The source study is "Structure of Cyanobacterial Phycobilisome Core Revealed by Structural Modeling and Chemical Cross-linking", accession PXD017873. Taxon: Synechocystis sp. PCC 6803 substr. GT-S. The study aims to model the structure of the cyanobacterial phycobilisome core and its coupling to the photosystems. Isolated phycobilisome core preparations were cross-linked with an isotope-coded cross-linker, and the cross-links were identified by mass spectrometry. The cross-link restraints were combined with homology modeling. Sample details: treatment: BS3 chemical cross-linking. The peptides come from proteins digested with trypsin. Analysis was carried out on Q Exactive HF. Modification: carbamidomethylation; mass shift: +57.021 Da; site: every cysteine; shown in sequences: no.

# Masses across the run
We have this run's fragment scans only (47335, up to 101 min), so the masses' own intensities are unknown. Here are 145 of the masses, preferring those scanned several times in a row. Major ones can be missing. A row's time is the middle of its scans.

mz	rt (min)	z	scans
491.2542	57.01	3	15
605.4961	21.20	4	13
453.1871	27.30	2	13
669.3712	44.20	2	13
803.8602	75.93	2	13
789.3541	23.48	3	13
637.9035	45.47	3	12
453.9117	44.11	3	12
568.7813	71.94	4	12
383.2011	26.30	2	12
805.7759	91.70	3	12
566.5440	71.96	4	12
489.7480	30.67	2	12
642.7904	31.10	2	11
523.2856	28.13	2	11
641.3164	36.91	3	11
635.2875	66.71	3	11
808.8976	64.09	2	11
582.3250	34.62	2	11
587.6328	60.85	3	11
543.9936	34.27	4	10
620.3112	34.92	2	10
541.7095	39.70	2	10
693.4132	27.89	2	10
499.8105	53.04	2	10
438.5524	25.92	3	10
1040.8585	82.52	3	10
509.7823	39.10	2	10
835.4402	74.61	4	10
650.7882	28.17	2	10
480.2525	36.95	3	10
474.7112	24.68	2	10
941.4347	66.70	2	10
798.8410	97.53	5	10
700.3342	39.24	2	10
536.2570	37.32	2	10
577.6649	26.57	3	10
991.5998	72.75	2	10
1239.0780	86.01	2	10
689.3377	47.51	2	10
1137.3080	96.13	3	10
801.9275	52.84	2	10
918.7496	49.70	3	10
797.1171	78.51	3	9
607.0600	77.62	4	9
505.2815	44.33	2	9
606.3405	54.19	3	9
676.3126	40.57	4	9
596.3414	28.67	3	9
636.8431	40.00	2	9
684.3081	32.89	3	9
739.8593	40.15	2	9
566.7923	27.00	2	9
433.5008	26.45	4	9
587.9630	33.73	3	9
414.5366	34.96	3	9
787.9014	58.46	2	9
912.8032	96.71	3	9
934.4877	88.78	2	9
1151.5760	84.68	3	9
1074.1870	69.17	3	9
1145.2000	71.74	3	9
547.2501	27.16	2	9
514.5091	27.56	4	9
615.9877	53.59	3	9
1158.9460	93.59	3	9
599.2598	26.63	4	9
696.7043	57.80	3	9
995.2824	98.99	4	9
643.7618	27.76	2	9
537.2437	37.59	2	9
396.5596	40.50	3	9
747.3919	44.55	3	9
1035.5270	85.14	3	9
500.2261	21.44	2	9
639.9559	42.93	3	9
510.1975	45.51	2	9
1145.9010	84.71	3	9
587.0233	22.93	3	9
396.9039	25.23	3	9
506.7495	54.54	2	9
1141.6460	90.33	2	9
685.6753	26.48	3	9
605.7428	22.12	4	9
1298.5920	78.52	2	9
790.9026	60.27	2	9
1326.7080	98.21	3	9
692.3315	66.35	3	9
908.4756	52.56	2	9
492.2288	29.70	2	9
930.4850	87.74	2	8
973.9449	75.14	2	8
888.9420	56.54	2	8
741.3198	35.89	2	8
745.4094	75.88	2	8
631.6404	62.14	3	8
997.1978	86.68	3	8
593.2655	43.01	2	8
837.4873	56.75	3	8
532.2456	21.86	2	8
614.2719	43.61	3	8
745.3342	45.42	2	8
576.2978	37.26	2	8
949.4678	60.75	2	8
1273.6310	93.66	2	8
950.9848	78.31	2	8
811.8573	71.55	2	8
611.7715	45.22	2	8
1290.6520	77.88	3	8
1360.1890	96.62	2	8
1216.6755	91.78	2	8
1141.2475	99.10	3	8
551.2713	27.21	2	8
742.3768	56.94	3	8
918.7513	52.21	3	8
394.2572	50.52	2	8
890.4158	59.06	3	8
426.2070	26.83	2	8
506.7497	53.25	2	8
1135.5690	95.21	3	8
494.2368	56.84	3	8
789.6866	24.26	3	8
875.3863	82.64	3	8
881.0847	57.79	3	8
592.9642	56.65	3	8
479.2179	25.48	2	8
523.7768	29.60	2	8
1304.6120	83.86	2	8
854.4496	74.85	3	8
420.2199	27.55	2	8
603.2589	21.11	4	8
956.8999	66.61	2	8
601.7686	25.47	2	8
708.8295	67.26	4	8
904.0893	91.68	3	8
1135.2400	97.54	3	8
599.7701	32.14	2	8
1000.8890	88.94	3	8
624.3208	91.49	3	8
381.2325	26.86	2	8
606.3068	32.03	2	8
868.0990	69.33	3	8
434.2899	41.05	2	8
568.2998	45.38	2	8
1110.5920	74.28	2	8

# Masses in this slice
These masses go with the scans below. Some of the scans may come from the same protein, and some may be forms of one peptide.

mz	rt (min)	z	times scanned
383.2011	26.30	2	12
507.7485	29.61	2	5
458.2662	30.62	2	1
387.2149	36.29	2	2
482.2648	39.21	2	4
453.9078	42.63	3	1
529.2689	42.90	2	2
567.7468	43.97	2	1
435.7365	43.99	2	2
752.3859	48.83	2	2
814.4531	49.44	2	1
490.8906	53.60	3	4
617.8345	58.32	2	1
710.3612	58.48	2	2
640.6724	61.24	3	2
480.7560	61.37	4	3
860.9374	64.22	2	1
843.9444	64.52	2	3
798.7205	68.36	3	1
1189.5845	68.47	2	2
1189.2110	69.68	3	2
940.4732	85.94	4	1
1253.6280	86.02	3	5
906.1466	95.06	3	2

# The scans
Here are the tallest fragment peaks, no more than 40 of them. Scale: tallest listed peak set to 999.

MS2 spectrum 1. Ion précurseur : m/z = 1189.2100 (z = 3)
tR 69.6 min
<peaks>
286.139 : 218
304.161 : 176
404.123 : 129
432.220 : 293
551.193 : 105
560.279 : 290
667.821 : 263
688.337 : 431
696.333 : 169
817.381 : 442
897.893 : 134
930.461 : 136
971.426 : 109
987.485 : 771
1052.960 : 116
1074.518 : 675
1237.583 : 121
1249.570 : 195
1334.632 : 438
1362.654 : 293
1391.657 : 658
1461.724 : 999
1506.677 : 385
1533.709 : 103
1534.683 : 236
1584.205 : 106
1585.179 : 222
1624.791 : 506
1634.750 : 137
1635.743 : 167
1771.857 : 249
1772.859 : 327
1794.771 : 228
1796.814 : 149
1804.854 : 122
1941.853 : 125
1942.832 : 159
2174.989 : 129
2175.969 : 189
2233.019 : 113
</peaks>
Assignments: y2 (304.161) | y3 (432.220) | y4 (560.279) | y5 (688.337) | y6 (817.381) | y7 (930.461) | y8 (987.485) | y9 (1074.518) | y10 (1237.583) | y11 (1334.632) | y11(2+) (667.821) | y12 (1391.657) | y12(2+) (696.333) | y13 (1506.677) | y14 (1634.750) | y15 (1794.771) | y15(2+) (897.893) | y16 (1941.853) | y16(2+) (971.426) | y17(2+) (1052.960) | y26(2+) (1584.205) | b3 (286.139) | b11 (1249.570) | b12 (1362.654) | b13 (1461.724) | b14 (1624.791) | b15 (1771.857) | b18 (2174.989) | internal CQD (404.123) | internal FCQD (551.193) | y14 iso1 (1635.743) | b15 iso1 (1772.859)
Likeliest peptide: GDILTGEYREDLVYFCQDGPYSGLEQQQER (very strong, 99%)

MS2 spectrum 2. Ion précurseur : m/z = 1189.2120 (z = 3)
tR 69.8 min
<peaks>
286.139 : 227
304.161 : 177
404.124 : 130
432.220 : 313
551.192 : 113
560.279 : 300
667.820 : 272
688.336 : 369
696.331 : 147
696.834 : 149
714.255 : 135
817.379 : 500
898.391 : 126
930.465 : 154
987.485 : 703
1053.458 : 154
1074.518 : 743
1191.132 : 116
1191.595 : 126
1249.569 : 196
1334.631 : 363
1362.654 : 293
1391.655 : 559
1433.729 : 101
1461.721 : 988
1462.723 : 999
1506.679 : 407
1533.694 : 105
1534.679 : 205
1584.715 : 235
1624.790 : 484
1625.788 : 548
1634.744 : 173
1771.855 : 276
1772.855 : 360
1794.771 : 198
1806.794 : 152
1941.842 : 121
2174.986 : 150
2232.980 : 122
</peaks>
The same precursor as scan 1 and at about the same time. The peaks in common include scan 1's y11, y11(2+), y12, y12(2+), y13, y14, y15 and y16.
Assignments: y2 (304.161) | y3 (432.220) | y4 (560.279) | y5 (688.336) | y6 (817.379) | y7 (930.465) | y8 (987.485) | y9 (1074.518) | y11 (1334.631) | y11(2+) (667.820) | y12 (1391.655) | y12(2+) (696.331) | y13 (1506.679) | y14 (1634.744) | y15 (1794.771) | y16 (1941.842) | y25(2+) (1533.694) | b3 (286.139) | b11 (1249.569) | b12 (1362.654) | b13 (1461.721) | b14 (1624.790) | b15 (1771.855) | b18 (2174.986) | a13 (1433.729) | internal CQD (404.124) | internal FCQD (551.192) | y12(2+) iso1 (696.834) | b13 iso1 (1462.723) | b14 iso1 (1625.788) | b15 iso1 (1772.855)
Likeliest peptide: GDILTGEYREDLVYFCQDGPYSGLEQQQER (very strong, 99%)

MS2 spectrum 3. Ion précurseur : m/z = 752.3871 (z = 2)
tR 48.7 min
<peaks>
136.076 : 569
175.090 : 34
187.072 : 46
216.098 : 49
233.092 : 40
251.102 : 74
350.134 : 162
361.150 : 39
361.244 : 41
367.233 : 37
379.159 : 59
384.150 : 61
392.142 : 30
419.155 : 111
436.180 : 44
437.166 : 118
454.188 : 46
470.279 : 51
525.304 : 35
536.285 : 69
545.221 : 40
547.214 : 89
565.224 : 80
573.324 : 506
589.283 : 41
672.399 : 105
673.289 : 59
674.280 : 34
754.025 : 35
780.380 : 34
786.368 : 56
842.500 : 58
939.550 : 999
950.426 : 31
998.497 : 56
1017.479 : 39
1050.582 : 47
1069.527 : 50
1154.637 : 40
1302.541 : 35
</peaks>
Assignments: y3 (361.244) | y5 (573.324) | y6 (672.399) | y8 (842.500) | y9 (939.550) | y9(2+) (470.279) | y11 (1154.637) | b2 (187.072) | b3 (350.134) | b4 (437.166) | b5 (565.224) | y10-NH3 (1050.582) | y10-H2O(2+) (525.304) | b4-H2O (419.155) | b5-H2O (547.214) | internal SQ (216.098) | internal YS-H2O (233.092) | internal YS (251.102) | internal YSQ-H2O (361.150) | internal PGLV (367.233) | internal YSQ (379.159) | immonium Y (136.076)
Likeliest peptide: ADYSQPGLVPDTLK (very strong, 99%)

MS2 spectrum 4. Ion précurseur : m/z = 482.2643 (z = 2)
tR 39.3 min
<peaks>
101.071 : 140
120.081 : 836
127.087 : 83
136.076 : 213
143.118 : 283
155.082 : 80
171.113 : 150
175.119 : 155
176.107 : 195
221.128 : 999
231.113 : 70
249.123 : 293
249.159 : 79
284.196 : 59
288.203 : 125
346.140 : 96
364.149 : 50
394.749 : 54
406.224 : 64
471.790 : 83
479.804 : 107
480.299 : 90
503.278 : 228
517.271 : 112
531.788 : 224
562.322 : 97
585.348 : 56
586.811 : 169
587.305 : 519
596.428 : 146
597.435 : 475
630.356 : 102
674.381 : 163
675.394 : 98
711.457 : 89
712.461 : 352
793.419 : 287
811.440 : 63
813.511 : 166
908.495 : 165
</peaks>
Assignments: y1 (175.119) | y2 (288.203) | y4 (517.271) | y5 (630.356) | y6 (793.419) | b2 (171.113) | a2 (143.118) | immonium Y (136.076)
Likeliest peptide: AVYLNDIR (strong, 85%); else none of these (very weak, 15%)

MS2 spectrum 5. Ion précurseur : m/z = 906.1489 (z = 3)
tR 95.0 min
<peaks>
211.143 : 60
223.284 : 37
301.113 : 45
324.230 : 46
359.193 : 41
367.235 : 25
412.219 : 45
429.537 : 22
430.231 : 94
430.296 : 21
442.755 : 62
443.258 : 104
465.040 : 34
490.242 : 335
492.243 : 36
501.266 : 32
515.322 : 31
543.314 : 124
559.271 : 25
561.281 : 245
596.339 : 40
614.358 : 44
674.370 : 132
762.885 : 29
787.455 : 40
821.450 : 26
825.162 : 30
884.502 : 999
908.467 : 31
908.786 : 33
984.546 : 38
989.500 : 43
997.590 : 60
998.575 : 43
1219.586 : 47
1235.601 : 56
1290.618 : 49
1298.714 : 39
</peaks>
Assignments: y4 (490.242) | y5 (561.281) | y6 (674.370) | y7 (787.455) | y8 (884.502) | y8(2+) (442.755) | y9 (997.590) | b4 (359.193) | b5 (430.231) | b6 (543.314) | b7 (614.358) | b12 (1235.601) | b5-H2O (412.219) | b7-H2O (596.339) | b10-H2O (989.500) | a6 (515.322) | internal LP (211.143) | internal DGQ (301.113) | internal LPL (324.230)
Likeliest peptide: SGITAIAYETVELADGQLPLLAPMSR (strong, 90%)

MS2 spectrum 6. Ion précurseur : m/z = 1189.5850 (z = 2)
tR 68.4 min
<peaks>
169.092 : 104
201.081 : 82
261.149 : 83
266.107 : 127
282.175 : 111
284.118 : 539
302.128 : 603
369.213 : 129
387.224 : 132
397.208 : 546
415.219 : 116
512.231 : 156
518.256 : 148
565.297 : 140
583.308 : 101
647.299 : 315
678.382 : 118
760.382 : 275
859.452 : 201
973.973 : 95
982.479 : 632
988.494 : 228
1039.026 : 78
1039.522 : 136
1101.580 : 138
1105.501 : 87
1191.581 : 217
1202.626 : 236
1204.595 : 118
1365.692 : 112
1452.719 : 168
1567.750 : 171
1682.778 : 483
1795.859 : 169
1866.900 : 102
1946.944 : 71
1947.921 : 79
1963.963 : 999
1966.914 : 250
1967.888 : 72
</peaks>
Assignments: y4 (518.256) | y5 (647.299) | y6 (760.382) | y7 (859.452) | y8 (988.494) | y9 (1101.580) | y10 (1202.626) | y11 (1365.692) | y12 (1452.719) | y13 (1567.750) | y14 (1682.778) | y15 (1795.859) | y16 (1866.900) | y17 (1963.963) | y17(2+) (982.479) | y18(2+) (1039.026) | b4 (415.219) | b6 (583.308) | y17-NH3(2+) (973.973) | b4-H2O (397.208) | b6-H2O (565.297) | b7-H2O (678.382) | a4 (387.224) | internal PAIDD (512.231) | y18(2+) iso1 (1039.522)
Likeliest peptide: EATLPAIDDSYTLEVIEQENK (very strong, 99%)

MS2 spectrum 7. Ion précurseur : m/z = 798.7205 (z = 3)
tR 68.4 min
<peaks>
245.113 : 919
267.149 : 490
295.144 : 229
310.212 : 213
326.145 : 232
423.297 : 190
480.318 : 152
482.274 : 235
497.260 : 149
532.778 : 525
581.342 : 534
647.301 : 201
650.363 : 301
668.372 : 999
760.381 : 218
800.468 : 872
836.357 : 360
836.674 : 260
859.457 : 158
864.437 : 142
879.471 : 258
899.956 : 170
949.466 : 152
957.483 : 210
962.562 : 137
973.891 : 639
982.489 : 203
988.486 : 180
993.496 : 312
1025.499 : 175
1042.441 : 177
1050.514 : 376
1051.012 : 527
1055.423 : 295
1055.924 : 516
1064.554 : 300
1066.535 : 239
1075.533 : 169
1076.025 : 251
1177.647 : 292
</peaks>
Assignments: y2 (245.113) | y16(2+) (864.437) | y17(2+) (899.956) | y18(2+) (957.483) | y19(2+) (1050.514) | b2 (295.144) | b19(2+) (1075.533) | b19-H2O(2+) (1066.535) | a2 (267.149) | internal DRPL (482.274) | y19(2+) iso1 (1051.012)
Likeliest peptide: FFWDAPGDRPLDHPGLINTPE (strong, 90%)

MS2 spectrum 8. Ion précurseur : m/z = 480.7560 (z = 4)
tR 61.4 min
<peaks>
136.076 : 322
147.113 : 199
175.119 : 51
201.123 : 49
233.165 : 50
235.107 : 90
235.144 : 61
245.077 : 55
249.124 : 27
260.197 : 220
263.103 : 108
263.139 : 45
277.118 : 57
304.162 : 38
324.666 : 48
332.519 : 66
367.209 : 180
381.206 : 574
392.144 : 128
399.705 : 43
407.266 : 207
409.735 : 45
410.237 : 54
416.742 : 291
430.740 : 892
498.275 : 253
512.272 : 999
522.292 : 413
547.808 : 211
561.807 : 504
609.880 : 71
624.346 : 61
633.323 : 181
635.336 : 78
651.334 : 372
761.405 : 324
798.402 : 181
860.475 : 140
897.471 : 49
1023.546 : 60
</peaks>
Assignments: y1 (147.113) | y2 (260.197) | y3 (407.266) | y4 (522.292) | y5 (651.334) | y6 (798.402) | y6(2+) (399.705) | y7 (897.471) | b5 (624.346) | b6 (761.405) | b6(2+) (381.206) | b7 (860.475) | b7(2+) (430.740) | b8 (1023.546) | b8(2+) (512.272) | b9(2+) (561.807) | b10(2+) (635.336) | y5-H2O (633.323) | b5-NH3(2+) (304.162) | internal DF-CO (235.107) | internal VY-CO (235.144) | internal ED (245.077) | internal FE-CO (249.124) | internal DF (263.103) | internal VY (263.139) | internal FE (277.118) | internal FED (392.144) | immonium Y (136.076)
Likeliest peptide: LQRPEHVYVFEDFLK (very strong, 99%)

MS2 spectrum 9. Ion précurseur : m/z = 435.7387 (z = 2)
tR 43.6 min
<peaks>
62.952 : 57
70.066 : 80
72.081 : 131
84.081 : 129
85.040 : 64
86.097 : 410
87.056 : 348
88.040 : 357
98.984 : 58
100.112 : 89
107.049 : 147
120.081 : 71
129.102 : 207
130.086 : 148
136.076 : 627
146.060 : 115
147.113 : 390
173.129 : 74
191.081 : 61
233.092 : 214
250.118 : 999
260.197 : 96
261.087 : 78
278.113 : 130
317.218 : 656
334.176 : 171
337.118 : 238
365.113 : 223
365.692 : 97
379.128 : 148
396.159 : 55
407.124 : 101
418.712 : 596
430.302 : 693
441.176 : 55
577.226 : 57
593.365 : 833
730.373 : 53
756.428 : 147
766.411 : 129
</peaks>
Assignments: y1 (147.113) | y2 (260.197) | y3 (317.218) | y4 (430.302) | y5 (593.365) | y6 (756.428) | b2 (278.113) | b3 (441.176) | y1-H2O (129.102) | y1-NH3 (130.086) | b2-NH3 (261.087) | a1 (87.056) | a2 (250.118) | internal YLG (334.176) | immonium K-NH3 (84.081) | immonium L/I (86.097) | immonium Y (136.076)
Likeliest peptide: NYYLGLK (very strong, 99%)

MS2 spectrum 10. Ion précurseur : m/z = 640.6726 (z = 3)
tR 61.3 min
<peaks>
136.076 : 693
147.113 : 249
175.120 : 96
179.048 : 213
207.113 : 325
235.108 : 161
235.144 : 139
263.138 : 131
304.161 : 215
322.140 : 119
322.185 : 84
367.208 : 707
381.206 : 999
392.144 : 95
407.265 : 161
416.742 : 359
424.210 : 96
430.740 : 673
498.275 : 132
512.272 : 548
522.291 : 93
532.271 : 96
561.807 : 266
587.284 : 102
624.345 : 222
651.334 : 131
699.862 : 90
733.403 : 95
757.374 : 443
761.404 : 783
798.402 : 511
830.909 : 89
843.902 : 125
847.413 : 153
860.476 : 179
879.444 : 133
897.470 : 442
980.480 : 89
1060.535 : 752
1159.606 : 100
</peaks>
Same neutral mass as scan 8, in a different charge state and at about the same time. Recurring here: scan 8's b8(2+), b9(2+), y1, y3, y4, y5, y6 and y7.
Assignments: y1 (147.113) | y3 (407.265) | y4 (522.291) | y5 (651.334) | y6 (798.402) | y7 (897.470) | y8 (1060.535) | y9 (1159.606) | b5 (624.345) | b6 (761.404) | b6(2+) (381.206) | b7 (860.476) | b7(2+) (430.740) | b8(2+) (512.272) | b9(2+) (561.807) | b11(2+) (699.862) | b12(2+) (757.374) | b13(2+) (830.909) | b5-NH3(2+) (304.161) | internal VY-CO (235.144) | internal VY (263.138) | internal FED (392.144) | immonium Y (136.076)
Likeliest peptide: LQRPEHVYVFEDFLK (very strong, 99%)

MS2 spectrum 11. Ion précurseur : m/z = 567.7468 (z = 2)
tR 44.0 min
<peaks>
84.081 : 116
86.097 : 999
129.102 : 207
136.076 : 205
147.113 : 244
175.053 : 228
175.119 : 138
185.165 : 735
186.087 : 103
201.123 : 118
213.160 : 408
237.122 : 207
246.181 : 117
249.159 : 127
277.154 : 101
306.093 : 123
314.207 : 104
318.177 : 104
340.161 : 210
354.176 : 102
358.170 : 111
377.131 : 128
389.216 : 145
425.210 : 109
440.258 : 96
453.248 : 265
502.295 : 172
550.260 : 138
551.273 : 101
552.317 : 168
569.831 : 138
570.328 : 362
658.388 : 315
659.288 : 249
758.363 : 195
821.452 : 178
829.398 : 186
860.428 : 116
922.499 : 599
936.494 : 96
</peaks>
Assignments: y1 (175.119) | y5 (659.288) | y6 (758.363) | y7 (829.398) | b1 (175.053) | b2 (306.093) | b3 (377.131)
Likeliest peptide: [+43.0058]-MMAVTMHDR (weak, 40%); else none of these (weak, 60%)

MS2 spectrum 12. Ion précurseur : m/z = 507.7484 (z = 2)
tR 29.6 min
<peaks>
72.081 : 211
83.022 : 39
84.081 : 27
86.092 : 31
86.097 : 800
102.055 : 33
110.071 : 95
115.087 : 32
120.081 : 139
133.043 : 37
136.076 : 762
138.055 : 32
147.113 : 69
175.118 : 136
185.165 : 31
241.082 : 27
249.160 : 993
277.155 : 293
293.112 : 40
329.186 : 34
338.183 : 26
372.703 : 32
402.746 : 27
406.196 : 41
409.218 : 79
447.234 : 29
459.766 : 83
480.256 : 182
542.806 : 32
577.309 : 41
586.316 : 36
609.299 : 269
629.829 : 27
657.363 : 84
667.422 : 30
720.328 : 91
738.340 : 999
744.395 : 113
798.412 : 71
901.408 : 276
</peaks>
Assignments: y1 (175.118) | y2 (338.183) | y3 (409.218) | y4 (480.256) | y5 (609.299) | y6 (738.340) | y7 (901.408) | b2 (277.155) | b3 (406.196) | y6-H2O (720.328) | a2 (249.160) | internal YE (293.112) | immonium L/I (86.097) | immonium E (102.055) | immonium Y (136.076)
Likeliest peptide: LYEEAAYR (very strong, 99%)

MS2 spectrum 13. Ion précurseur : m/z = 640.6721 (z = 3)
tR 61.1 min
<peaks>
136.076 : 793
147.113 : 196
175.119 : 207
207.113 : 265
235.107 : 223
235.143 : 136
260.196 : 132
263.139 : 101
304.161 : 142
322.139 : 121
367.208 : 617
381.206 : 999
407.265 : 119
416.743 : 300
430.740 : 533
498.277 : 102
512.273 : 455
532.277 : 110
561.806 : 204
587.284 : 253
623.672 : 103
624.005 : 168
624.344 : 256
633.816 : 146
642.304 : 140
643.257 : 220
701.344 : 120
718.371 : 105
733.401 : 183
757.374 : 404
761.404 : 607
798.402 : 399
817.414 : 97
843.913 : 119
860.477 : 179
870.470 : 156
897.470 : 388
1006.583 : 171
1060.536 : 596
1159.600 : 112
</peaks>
The same neutral mass as scan 8, at another charge and at about the same time. The peaks in common include scan 8's b7(2+), b8(2+), b9(2+), y1, y2, y3, y6 and y7.
Assignments: y1 (147.113) | y2 (260.196) | y3 (407.265) | y6 (798.402) | y7 (897.470) | y8 (1060.536) | y9 (1159.600) | b5 (624.344) | b6 (761.404) | b6(2+) (381.206) | b7 (860.477) | b7(2+) (430.740) | b8(2+) (512.273) | b9(2+) (561.806) | b12(2+) (757.374) | b5-NH3(2+) (304.161) | internal VY-CO (235.143) | internal VY (263.139) | immonium Y (136.076)
Likeliest peptide: LQRPEHVYVFEDFLK (very strong, 99%)

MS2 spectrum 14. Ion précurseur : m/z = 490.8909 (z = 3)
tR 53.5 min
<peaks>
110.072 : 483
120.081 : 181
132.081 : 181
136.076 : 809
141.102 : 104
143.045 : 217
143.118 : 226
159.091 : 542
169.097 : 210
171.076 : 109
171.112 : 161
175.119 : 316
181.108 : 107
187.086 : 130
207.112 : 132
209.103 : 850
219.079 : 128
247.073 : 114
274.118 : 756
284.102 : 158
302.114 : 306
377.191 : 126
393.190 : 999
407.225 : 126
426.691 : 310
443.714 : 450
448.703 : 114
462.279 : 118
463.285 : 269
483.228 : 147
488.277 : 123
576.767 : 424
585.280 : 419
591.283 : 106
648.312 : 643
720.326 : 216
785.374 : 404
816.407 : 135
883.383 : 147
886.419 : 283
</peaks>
Assignments: y1 (175.119) | y4 (488.277) | y5 (648.312) | y6 (785.374) | y6(2+) (393.190) | y7 (886.419) | y7(2+) (443.714) | y9(2+) (585.280) | b2 (302.114) | y9-NH3(2+) (576.767) | b2-H2O (284.102) | a2 (274.118) | immonium H (110.072) | immonium W (159.091)
Likeliest peptide: DWWPTHCEALR (very strong, 99%)

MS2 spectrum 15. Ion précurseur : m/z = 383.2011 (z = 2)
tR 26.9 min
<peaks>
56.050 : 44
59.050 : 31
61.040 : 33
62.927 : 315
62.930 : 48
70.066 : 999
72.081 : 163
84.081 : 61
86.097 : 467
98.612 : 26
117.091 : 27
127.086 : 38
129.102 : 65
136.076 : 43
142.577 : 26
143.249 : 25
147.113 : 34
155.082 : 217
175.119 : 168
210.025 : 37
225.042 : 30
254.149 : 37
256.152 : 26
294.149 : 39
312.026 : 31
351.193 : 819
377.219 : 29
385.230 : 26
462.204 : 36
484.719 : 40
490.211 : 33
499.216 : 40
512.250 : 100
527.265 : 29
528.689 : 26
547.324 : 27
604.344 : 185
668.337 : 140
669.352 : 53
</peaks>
Assignments: y1 (147.113) | y2 (294.149) | y4 (512.250) | y6 (668.337) | b2 (155.082) | b3 (254.149) | y1-H2O (129.102) | y3-CH4SO (377.219) | y5-CH4SO (547.324) | y6-CH4SO (604.344) | a2 (127.086) | immonium P (70.066) | immonium V (72.081) | immonium K-NH3 (84.081)
Likeliest peptide: PGVAFM[+15.9949]K (very strong, 99%)

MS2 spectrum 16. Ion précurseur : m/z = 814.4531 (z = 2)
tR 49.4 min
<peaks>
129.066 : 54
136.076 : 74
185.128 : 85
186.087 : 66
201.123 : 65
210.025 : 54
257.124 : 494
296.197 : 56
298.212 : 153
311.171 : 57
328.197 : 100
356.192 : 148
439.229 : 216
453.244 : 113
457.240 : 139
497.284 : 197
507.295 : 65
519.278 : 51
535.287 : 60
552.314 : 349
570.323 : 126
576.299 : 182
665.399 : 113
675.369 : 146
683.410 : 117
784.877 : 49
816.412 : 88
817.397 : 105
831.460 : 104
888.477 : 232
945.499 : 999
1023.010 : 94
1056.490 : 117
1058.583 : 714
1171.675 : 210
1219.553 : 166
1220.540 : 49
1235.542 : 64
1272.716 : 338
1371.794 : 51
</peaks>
Assignments: y5 (519.278) | y6 (576.299) | y7 (675.369) | y9 (831.460) | y10 (888.477) | y11 (945.499) | y12 (1058.583) | y13 (1171.675) | y14 (1272.716) | y15 (1371.794) | b2 (129.066) | b3 (257.124) | b4 (356.192) | b5 (457.240) | b6 (570.323) | b7 (683.410) | y2-NH3 (201.123) | b5-H2O (439.229) | b6-H2O (552.314) | b7-H2O (665.399) | a4 (328.197) | internal GQ (186.087)
Likeliest peptide: AGQVTILGGGVVGTEAAK (very strong, 99%)

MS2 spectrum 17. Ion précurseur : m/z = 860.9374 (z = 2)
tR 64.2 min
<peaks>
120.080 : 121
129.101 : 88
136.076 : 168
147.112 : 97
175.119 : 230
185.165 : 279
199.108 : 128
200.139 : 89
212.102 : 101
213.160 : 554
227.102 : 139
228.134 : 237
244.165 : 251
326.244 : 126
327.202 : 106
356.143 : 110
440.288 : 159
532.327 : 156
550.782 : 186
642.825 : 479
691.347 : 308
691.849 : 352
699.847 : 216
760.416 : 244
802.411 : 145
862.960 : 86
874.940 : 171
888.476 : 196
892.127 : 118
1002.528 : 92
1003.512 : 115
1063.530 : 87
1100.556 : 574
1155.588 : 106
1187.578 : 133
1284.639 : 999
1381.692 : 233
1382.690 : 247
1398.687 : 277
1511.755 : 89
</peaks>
Assignments: y1 (147.112) | y2 (244.165) | y9 (1155.588) | y10 (1284.639) | y10(2+) (642.825) | y11 (1381.692) | y11(2+) (691.347) | b2 (227.102) | y1-H2O (129.101) | y4-H2O (440.288) | a2 (199.108) | internal PEE (356.143) | immonium Y (136.076) | y11(2+) iso1 (691.849) | y11 iso1 (1382.690)
Likeliest peptide: EPLPEEYEYLTLPK (strong, 90%)

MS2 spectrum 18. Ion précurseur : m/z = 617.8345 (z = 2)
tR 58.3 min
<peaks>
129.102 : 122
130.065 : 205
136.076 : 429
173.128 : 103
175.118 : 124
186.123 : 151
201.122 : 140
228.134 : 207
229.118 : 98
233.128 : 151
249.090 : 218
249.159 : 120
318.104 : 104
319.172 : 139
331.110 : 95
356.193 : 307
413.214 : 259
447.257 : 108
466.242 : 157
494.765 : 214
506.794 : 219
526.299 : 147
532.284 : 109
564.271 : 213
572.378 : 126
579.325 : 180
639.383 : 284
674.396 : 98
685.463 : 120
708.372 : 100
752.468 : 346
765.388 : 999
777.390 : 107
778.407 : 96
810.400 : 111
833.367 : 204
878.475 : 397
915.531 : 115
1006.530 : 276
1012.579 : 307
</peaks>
Assignments: y1 (175.118) | y3 (319.172) | y4 (466.242) | y5 (579.325) | y6 (708.372) | y7 (765.388) | y8 (878.475) | y9 (1006.530) | b2 (228.134) | b3 (356.193) | b5 (526.299) | y9-H2O(2+) (494.765) | internal NQLG (413.214)
Likeliest peptide: LNQLGELFGSR with an M+1 precursor (very strong, 99%)

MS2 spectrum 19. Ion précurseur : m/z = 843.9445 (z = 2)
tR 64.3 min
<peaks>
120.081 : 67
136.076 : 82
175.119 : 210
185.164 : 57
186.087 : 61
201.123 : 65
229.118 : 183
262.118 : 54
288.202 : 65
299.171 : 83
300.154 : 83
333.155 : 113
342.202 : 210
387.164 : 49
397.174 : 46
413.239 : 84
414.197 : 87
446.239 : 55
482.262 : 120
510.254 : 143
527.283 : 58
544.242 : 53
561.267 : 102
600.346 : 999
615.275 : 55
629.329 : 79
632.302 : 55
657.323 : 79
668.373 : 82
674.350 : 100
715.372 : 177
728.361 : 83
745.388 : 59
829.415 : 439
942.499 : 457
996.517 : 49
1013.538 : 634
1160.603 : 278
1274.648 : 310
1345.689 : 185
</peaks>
Assignments: y1 (175.119) | y2 (288.202) | y5 (600.346) | y6 (715.372) | y7 (829.415) | y8 (942.499) | y9 (1013.538) | y10 (1160.603) | y11 (1274.648) | y12 (1345.689) | b2 (229.118) | b3 (342.202) | b4 (413.239) | b5 (527.283) | b6 (674.350) | b7 (745.388) | y9-NH3 (996.517) | b5-NH3 (510.254) | b6-NH3 (657.323) | b7-NH3 (728.361) | a2 (201.123) | internal AN (186.087) | internal NF (262.118) | internal IAN (299.171) | internal DIA (300.154) | internal ANF (333.155) | internal DIAN (414.197) | internal IANF (446.239) | immonium F (120.081)
Likeliest peptide: IDIANFALNDPNTIR (very strong, 99%)

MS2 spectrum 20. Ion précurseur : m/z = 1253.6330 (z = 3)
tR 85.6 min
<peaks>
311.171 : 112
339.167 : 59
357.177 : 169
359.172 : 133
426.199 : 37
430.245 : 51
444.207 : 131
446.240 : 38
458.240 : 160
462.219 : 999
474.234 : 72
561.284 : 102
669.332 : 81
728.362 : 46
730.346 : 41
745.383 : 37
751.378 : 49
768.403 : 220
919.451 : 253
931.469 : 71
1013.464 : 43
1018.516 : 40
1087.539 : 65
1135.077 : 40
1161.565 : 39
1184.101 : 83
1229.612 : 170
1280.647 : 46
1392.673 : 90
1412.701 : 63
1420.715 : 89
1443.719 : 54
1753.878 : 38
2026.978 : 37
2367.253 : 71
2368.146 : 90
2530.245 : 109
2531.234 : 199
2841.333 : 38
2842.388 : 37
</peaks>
Assignments: y5 (462.219) | y6 (561.284) | y9 (919.451) | y10 (1018.516) | y12 (1229.612) | y13 (1392.673) | b7 (745.383) | b10 (1087.539) | b21(2+) (1184.101) | b22 (2530.245) | b25(2+) (1420.715) | y5-H2O (444.207) | b7-NH3 (728.362) | internal PNV (311.171) | internal DIQ (357.177) | internal PNF (359.172) | internal IANF (446.240) | internal VPNF (458.240) | internal NVYP (474.234) | internal PNVPNF (669.332) | b22 iso1 (2531.234)
Likeliest peptide: IDIANFALNDPNTIREDIQNVYPNVPNFVPSATS (weak, 60%); else none of these (weak, 40%)

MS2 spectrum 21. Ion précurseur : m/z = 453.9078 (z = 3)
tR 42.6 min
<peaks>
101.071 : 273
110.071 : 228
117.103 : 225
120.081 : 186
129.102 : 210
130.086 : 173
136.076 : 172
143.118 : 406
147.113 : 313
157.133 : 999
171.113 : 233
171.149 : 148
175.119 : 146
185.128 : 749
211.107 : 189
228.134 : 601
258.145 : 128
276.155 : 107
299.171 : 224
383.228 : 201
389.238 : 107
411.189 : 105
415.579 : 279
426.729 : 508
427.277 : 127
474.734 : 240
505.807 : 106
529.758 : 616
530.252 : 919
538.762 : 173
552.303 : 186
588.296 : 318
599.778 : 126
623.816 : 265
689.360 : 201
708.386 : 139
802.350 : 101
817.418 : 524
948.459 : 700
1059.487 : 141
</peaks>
Assignments: y1 (147.113) | y2 (276.155) | y3 (389.238) | y4 (552.303) | y5 (689.360) | y7 (817.418) | y8 (948.459) | y8(2+) (474.734) | y9(2+) (538.762) | y10(2+) (588.296) | y11(2+) (623.816) | b2 (185.128) | y1-H2O (129.102) | y1-NH3 (130.086) | y2-H2O (258.145) | y9-NH3 (1059.487) | y9-H2O(2+) (529.758) | y9-NH3(2+) (530.252) | a2 (157.133) | internal AV-CO (143.118) | internal AV (171.113) | internal VQ (228.134) | internal AVQ (299.171) | immonium Q (101.071) | immonium H (110.071) | immonium Y (136.076)
Likeliest peptide: LAVQMGAHYLEK (very strong, 99%)

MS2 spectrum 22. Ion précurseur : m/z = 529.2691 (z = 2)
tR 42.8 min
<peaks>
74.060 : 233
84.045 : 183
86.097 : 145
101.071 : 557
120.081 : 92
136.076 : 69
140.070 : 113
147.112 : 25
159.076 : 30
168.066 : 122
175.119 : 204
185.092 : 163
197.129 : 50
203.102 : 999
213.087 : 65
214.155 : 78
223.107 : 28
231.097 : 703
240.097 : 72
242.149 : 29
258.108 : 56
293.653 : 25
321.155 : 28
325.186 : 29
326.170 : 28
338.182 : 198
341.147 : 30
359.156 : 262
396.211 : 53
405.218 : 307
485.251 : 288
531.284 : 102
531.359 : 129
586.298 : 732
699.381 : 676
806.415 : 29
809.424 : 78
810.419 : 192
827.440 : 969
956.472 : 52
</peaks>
Assignments: y1 (175.119) | y2 (338.182) | y3 (485.251) | y4 (586.298) | y4(2+) (293.653) | y5 (699.381) | y6 (827.440) | b2 (231.097) | b3 (359.156) | y2-NH3 (321.155) | y6-H2O (809.424) | y6-NH3 (810.419) | y6-H2O(2+) (405.218) | b2-H2O (213.087) | b3-H2O (341.147) | a1 (74.060) | a2 (203.102) | internal QL-CO (214.155) | internal EQ-H2O (240.097) | internal QL (242.149) | internal EQ (258.108) | immonium E-H2O (84.045) | immonium L/I (86.097) | immonium Q (101.071) | immonium F (120.081) | immonium Y (136.076)
Likeliest peptide: TEQLTFYR (very strong, 99%)

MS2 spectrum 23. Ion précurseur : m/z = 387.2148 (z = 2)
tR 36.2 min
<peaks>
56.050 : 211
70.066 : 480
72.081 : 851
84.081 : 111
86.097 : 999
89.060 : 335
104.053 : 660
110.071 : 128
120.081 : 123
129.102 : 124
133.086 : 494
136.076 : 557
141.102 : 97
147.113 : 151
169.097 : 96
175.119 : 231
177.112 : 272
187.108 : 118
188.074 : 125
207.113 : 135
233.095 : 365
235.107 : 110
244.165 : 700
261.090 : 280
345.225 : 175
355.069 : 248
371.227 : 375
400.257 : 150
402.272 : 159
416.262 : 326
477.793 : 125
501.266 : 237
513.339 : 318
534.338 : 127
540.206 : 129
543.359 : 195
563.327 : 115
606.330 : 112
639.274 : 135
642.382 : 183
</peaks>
Assignments: y1 (147.113) | y2 (244.165) | y4 (400.257) | y5 (513.339) | y6 (642.382) | b2 (261.090) | y1-H2O (129.102) | a2 (233.095) | immonium P (70.066) | immonium V (72.081) | immonium K-NH3 (84.081) | immonium L/I (86.097) | immonium M (104.053)
Likeliest peptide: MEIGVPK (very strong, 98%)

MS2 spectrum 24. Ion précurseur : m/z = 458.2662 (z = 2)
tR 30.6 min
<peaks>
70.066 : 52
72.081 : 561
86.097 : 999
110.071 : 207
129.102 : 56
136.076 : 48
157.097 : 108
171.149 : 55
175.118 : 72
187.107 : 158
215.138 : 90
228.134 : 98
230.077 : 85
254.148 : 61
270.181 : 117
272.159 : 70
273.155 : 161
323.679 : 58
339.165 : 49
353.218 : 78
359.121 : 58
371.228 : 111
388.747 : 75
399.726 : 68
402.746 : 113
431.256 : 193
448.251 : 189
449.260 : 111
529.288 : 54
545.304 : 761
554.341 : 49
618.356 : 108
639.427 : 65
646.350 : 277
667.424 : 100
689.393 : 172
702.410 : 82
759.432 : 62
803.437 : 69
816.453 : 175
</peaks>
Assignments: y1 (175.118) | y4 (448.251) | y5 (545.304) | y5(2+) (273.155) | y6 (646.350) | y6(2+) (323.679) | y7 (759.432) | y8 (816.453) | b2 (157.097) | b3 (270.181) | b4 (371.228) | y8-H2O(2+) (399.726) | b4-H2O (353.218) | a2 (129.102) | precursor-H2O(2+) (449.260) | internal SV (187.107) | internal LT (215.138) | internal GLT-H2O (254.148) | internal GLT (272.159) | immonium P (70.066) | immonium V (72.081) | immonium L/I (86.097)
Likeliest peptide: VGLTPSSVR (very strong, 99%)

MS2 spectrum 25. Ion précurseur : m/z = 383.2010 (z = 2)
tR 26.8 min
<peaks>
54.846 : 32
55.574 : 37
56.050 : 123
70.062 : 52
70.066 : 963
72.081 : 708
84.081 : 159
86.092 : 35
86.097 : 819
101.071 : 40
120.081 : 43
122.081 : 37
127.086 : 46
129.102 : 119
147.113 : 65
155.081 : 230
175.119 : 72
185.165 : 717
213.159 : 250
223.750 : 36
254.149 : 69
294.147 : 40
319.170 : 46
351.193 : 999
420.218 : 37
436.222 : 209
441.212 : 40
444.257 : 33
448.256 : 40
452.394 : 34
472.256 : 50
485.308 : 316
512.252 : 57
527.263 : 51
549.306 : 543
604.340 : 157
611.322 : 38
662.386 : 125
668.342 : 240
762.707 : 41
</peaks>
The same precursor as scan 15 and at about the same time. The peaks in common include that scan's b2, b3, y1, y2, y4 and y6.
Assignments: y1 (147.113) | y2 (294.147) | y3 (441.212) | y4 (512.252) | y5 (611.322) | y6 (668.342) | b2 (155.081) | b3 (254.149) | b5 (472.256) | y1-H2O (129.102) | y4-CH4SO (448.256) | y6-CH4SO (604.340) | a2 (127.086) | a5 (444.257) | immonium P (70.066) | immonium V (72.081) | immonium K-NH3 (84.081) | immonium F (120.081)
Likeliest peptide: PGVAFM[+15.9949]K (strong, 95%)

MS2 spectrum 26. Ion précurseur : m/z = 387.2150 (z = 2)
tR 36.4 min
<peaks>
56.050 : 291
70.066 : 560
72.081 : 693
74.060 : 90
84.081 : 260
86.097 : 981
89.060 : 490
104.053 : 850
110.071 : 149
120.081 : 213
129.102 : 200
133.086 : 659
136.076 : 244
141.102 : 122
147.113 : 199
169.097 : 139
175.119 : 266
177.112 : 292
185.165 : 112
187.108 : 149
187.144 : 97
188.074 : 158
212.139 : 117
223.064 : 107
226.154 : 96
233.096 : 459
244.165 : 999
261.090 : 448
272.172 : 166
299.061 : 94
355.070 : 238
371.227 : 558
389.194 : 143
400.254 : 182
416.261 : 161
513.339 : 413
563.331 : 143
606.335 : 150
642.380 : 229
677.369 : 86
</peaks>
The same precursor as scan 23 and at about the same time. Recurring here: that scan's b2, y1, y2, y4, y5 and y6.
Assignments: y1 (147.113) | y2 (244.165) | y4 (400.254) | y5 (513.339) | y6 (642.380) | b2 (261.090) | y1-H2O (129.102) | y2-H2O (226.154) | a2 (233.096) | immonium P (70.066) | immonium V (72.081) | immonium K-NH3 (84.081) | immonium L/I (86.097) | immonium M (104.053)
Likeliest peptide: MEIGVPK (very strong, 98%)

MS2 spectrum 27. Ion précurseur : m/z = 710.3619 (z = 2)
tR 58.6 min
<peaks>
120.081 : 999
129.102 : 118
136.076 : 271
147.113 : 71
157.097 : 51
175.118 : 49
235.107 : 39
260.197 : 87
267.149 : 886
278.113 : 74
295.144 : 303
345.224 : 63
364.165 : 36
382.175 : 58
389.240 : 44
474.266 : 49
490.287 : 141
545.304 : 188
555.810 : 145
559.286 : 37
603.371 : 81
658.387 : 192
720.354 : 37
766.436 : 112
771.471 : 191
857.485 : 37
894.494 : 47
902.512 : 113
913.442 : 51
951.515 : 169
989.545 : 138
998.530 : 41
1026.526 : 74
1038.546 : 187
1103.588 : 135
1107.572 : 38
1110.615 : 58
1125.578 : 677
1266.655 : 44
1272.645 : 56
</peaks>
Assignments: y1 (147.113) | y2 (260.197) | y3 (389.240) | y4 (490.287) | y5 (603.371) | y6 (766.436) | y7 (894.494) | y8 (951.515) | y9 (1038.546) | y10 (1125.578) | y11 (1272.645) | b2 (295.144) | b3 (382.175) | y1-H2O (129.102) | y10-H2O (1107.572) | b3-H2O (364.165) | a2 (267.149) | internal FS (235.107) | immonium F (120.081) | immonium Y (136.076)
Likeliest peptide: FFSSGQYLTELK (very strong, 99%)

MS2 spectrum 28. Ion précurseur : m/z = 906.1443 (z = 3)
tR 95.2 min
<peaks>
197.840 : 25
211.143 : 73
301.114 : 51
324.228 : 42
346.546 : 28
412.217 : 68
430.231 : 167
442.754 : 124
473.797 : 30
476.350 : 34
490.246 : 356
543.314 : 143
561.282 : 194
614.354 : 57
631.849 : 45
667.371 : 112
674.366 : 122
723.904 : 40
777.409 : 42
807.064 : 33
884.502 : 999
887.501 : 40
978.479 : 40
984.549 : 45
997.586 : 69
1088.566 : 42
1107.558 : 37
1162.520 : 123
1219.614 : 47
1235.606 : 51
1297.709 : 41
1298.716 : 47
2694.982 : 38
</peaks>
The same precursor as scan 5 and at about the same time. The peaks in common include scan 5's b7, b12, y4, y5, y6, y8, y8(2+) and y9.
Assignments: y4 (490.246) | y5 (561.282) | y6 (674.366) | y8 (884.502) | y8(2+) (442.754) | y9 (997.586) | y12 (1297.709) | b5 (430.231) | b6 (543.314) | b7 (614.354) | b8 (777.409) | b12 (1235.606) | b5-H2O (412.217) | b11-H2O (1088.566) | internal LP (211.143) | internal DGQ (301.114) | internal LPL (324.228) | y12 iso1 (1298.716)
Likeliest peptide: SGITAIAYETVELADGQLPLLAPMSR (strong, 90%)

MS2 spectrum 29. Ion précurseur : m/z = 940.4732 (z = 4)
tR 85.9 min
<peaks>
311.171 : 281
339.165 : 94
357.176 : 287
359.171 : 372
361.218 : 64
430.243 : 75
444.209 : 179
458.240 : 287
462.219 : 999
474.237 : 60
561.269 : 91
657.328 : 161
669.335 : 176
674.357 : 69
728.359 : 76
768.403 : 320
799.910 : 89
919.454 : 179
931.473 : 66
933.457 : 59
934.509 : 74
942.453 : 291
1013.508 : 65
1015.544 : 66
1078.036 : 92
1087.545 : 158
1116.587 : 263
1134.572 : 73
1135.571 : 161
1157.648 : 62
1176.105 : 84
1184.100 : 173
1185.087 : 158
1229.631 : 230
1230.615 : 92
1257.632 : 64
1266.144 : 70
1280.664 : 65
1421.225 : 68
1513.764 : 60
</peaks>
Assignments: y5 (462.219) | y9 (919.454) | y12 (1229.631) | b6 (674.357) | b10 (1087.545) | b18(2+) (1013.508) | b20(2+) (1134.572) | b21(2+) (1184.100) | y5-H2O (444.209) | b6-NH3 (657.328) | b7-NH3 (728.359) | internal PNV (311.171) | internal DIQ (357.176) | internal PNF (359.171) | internal VPNF (458.240) | internal NVYP (474.237) | internal PNVPNF (669.335)
Likeliest peptide: IDIANFALNDPNTIREDIQNVYPNVPNFVPSATS (weak, 60%); else none of these (weak, 40%)

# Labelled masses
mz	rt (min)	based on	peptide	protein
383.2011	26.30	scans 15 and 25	PGVAFM[+15.9949]K	Sll1306 protein (P73597)
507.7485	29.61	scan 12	LYEEAAYR	Sll1306 protein (P73597)
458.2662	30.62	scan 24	VGLTPSSVR	Alanine dehydrogenase (P72775)
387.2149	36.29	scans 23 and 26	MEIGVPK	Alanine dehydrogenase (P72775)
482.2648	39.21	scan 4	AVYLNDIR	Sll1306 protein (P73597)
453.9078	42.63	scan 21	LAVQMGAHYLEK	Alanine dehydrogenase (P72775)
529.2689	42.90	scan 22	TEQLTFYR	Slr1852 protein (P73603)
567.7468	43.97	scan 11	[+43.0058]-MMAVTMHDR (only a guess)	Sll1306 protein (P73597), if the peptide is right
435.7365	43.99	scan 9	NYYLGLK	Slr1852 protein (P73603)
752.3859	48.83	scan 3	ADYSQPGLVPDTLK	Slr1852 protein (P73603)
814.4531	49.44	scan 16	AGQVTILGGGVVGTEAAK	Alanine dehydrogenase (P72775)
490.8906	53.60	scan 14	DWWPTHCEALR	Slr1852 protein (P73603)
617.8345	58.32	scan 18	LNQLGELFGSR with an M+1 precursor	Alanine dehydrogenase (P72775)
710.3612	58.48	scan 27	FFSSGQYLTELK	Sll1306 protein (P73597)
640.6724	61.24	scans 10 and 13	LQRPEHVYVFEDFLK	Sll1306 protein (P73597)
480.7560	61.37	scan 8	LQRPEHVYVFEDFLK	Sll1306 protein (P73597)
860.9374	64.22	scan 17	EPLPEEYEYLTLPK	Alanine dehydrogenase (P72775)
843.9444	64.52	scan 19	IDIANFALNDPNTIR	Sll1306 protein (P73597)
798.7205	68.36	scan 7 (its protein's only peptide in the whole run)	FFWDAPGDRPLDHPGLINTPE	Sll0781 protein (Q55953) (rests on one peptide)
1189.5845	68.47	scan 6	EATLPAIDDSYTLEVIEQENK	Slr1852 protein (P73603)
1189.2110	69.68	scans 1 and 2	GDILTGEYREDLVYFCQDGPYSGLEQQQER	Slr1852 protein (P73603)
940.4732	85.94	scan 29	IDIANFALNDPNTIREDIQNVYPNVPNFVPSATS (uncertain)	Sll1306 protein (P73597), if the peptide is right
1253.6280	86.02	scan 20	IDIANFALNDPNTIREDIQNVYPNVPNFVPSATS (uncertain)	Sll1306 protein (P73597), if the peptide is right
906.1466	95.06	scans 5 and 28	SGITAIAYETVELADGQLPLLAPMSR	Alanine dehydrogenase (P72775)

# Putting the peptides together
- Scans 1, 2, 3, 6, 9, 14 and 22: 6 peptides of Slr1852 protein (slr1852, P73603). These scans cover residues 6-26, 41-72, 76-105 and 167-174 of its 188 residues.
- Scans 4, 8, 10, 12, 13, 15, 19, 25 and 27: 6 peptides of Sll1306 protein (sll1306, P73597). These scans cover residues 225-232, 238-249, 255-262, 274-288, 294-300 and 302-316 of its 335 residues. Scans 11, 20 and 29 may belong here too.
- Scans 5, 16, 17, 18, 21, 23, 24, 26 and 28: 7 peptides of Alanine dehydrogenase (sll1682, P72775). These scans cover residues 1-7, 16-24, 75-88, 109-134, 139-150, 167-184 and 203-213 of its 360 residues.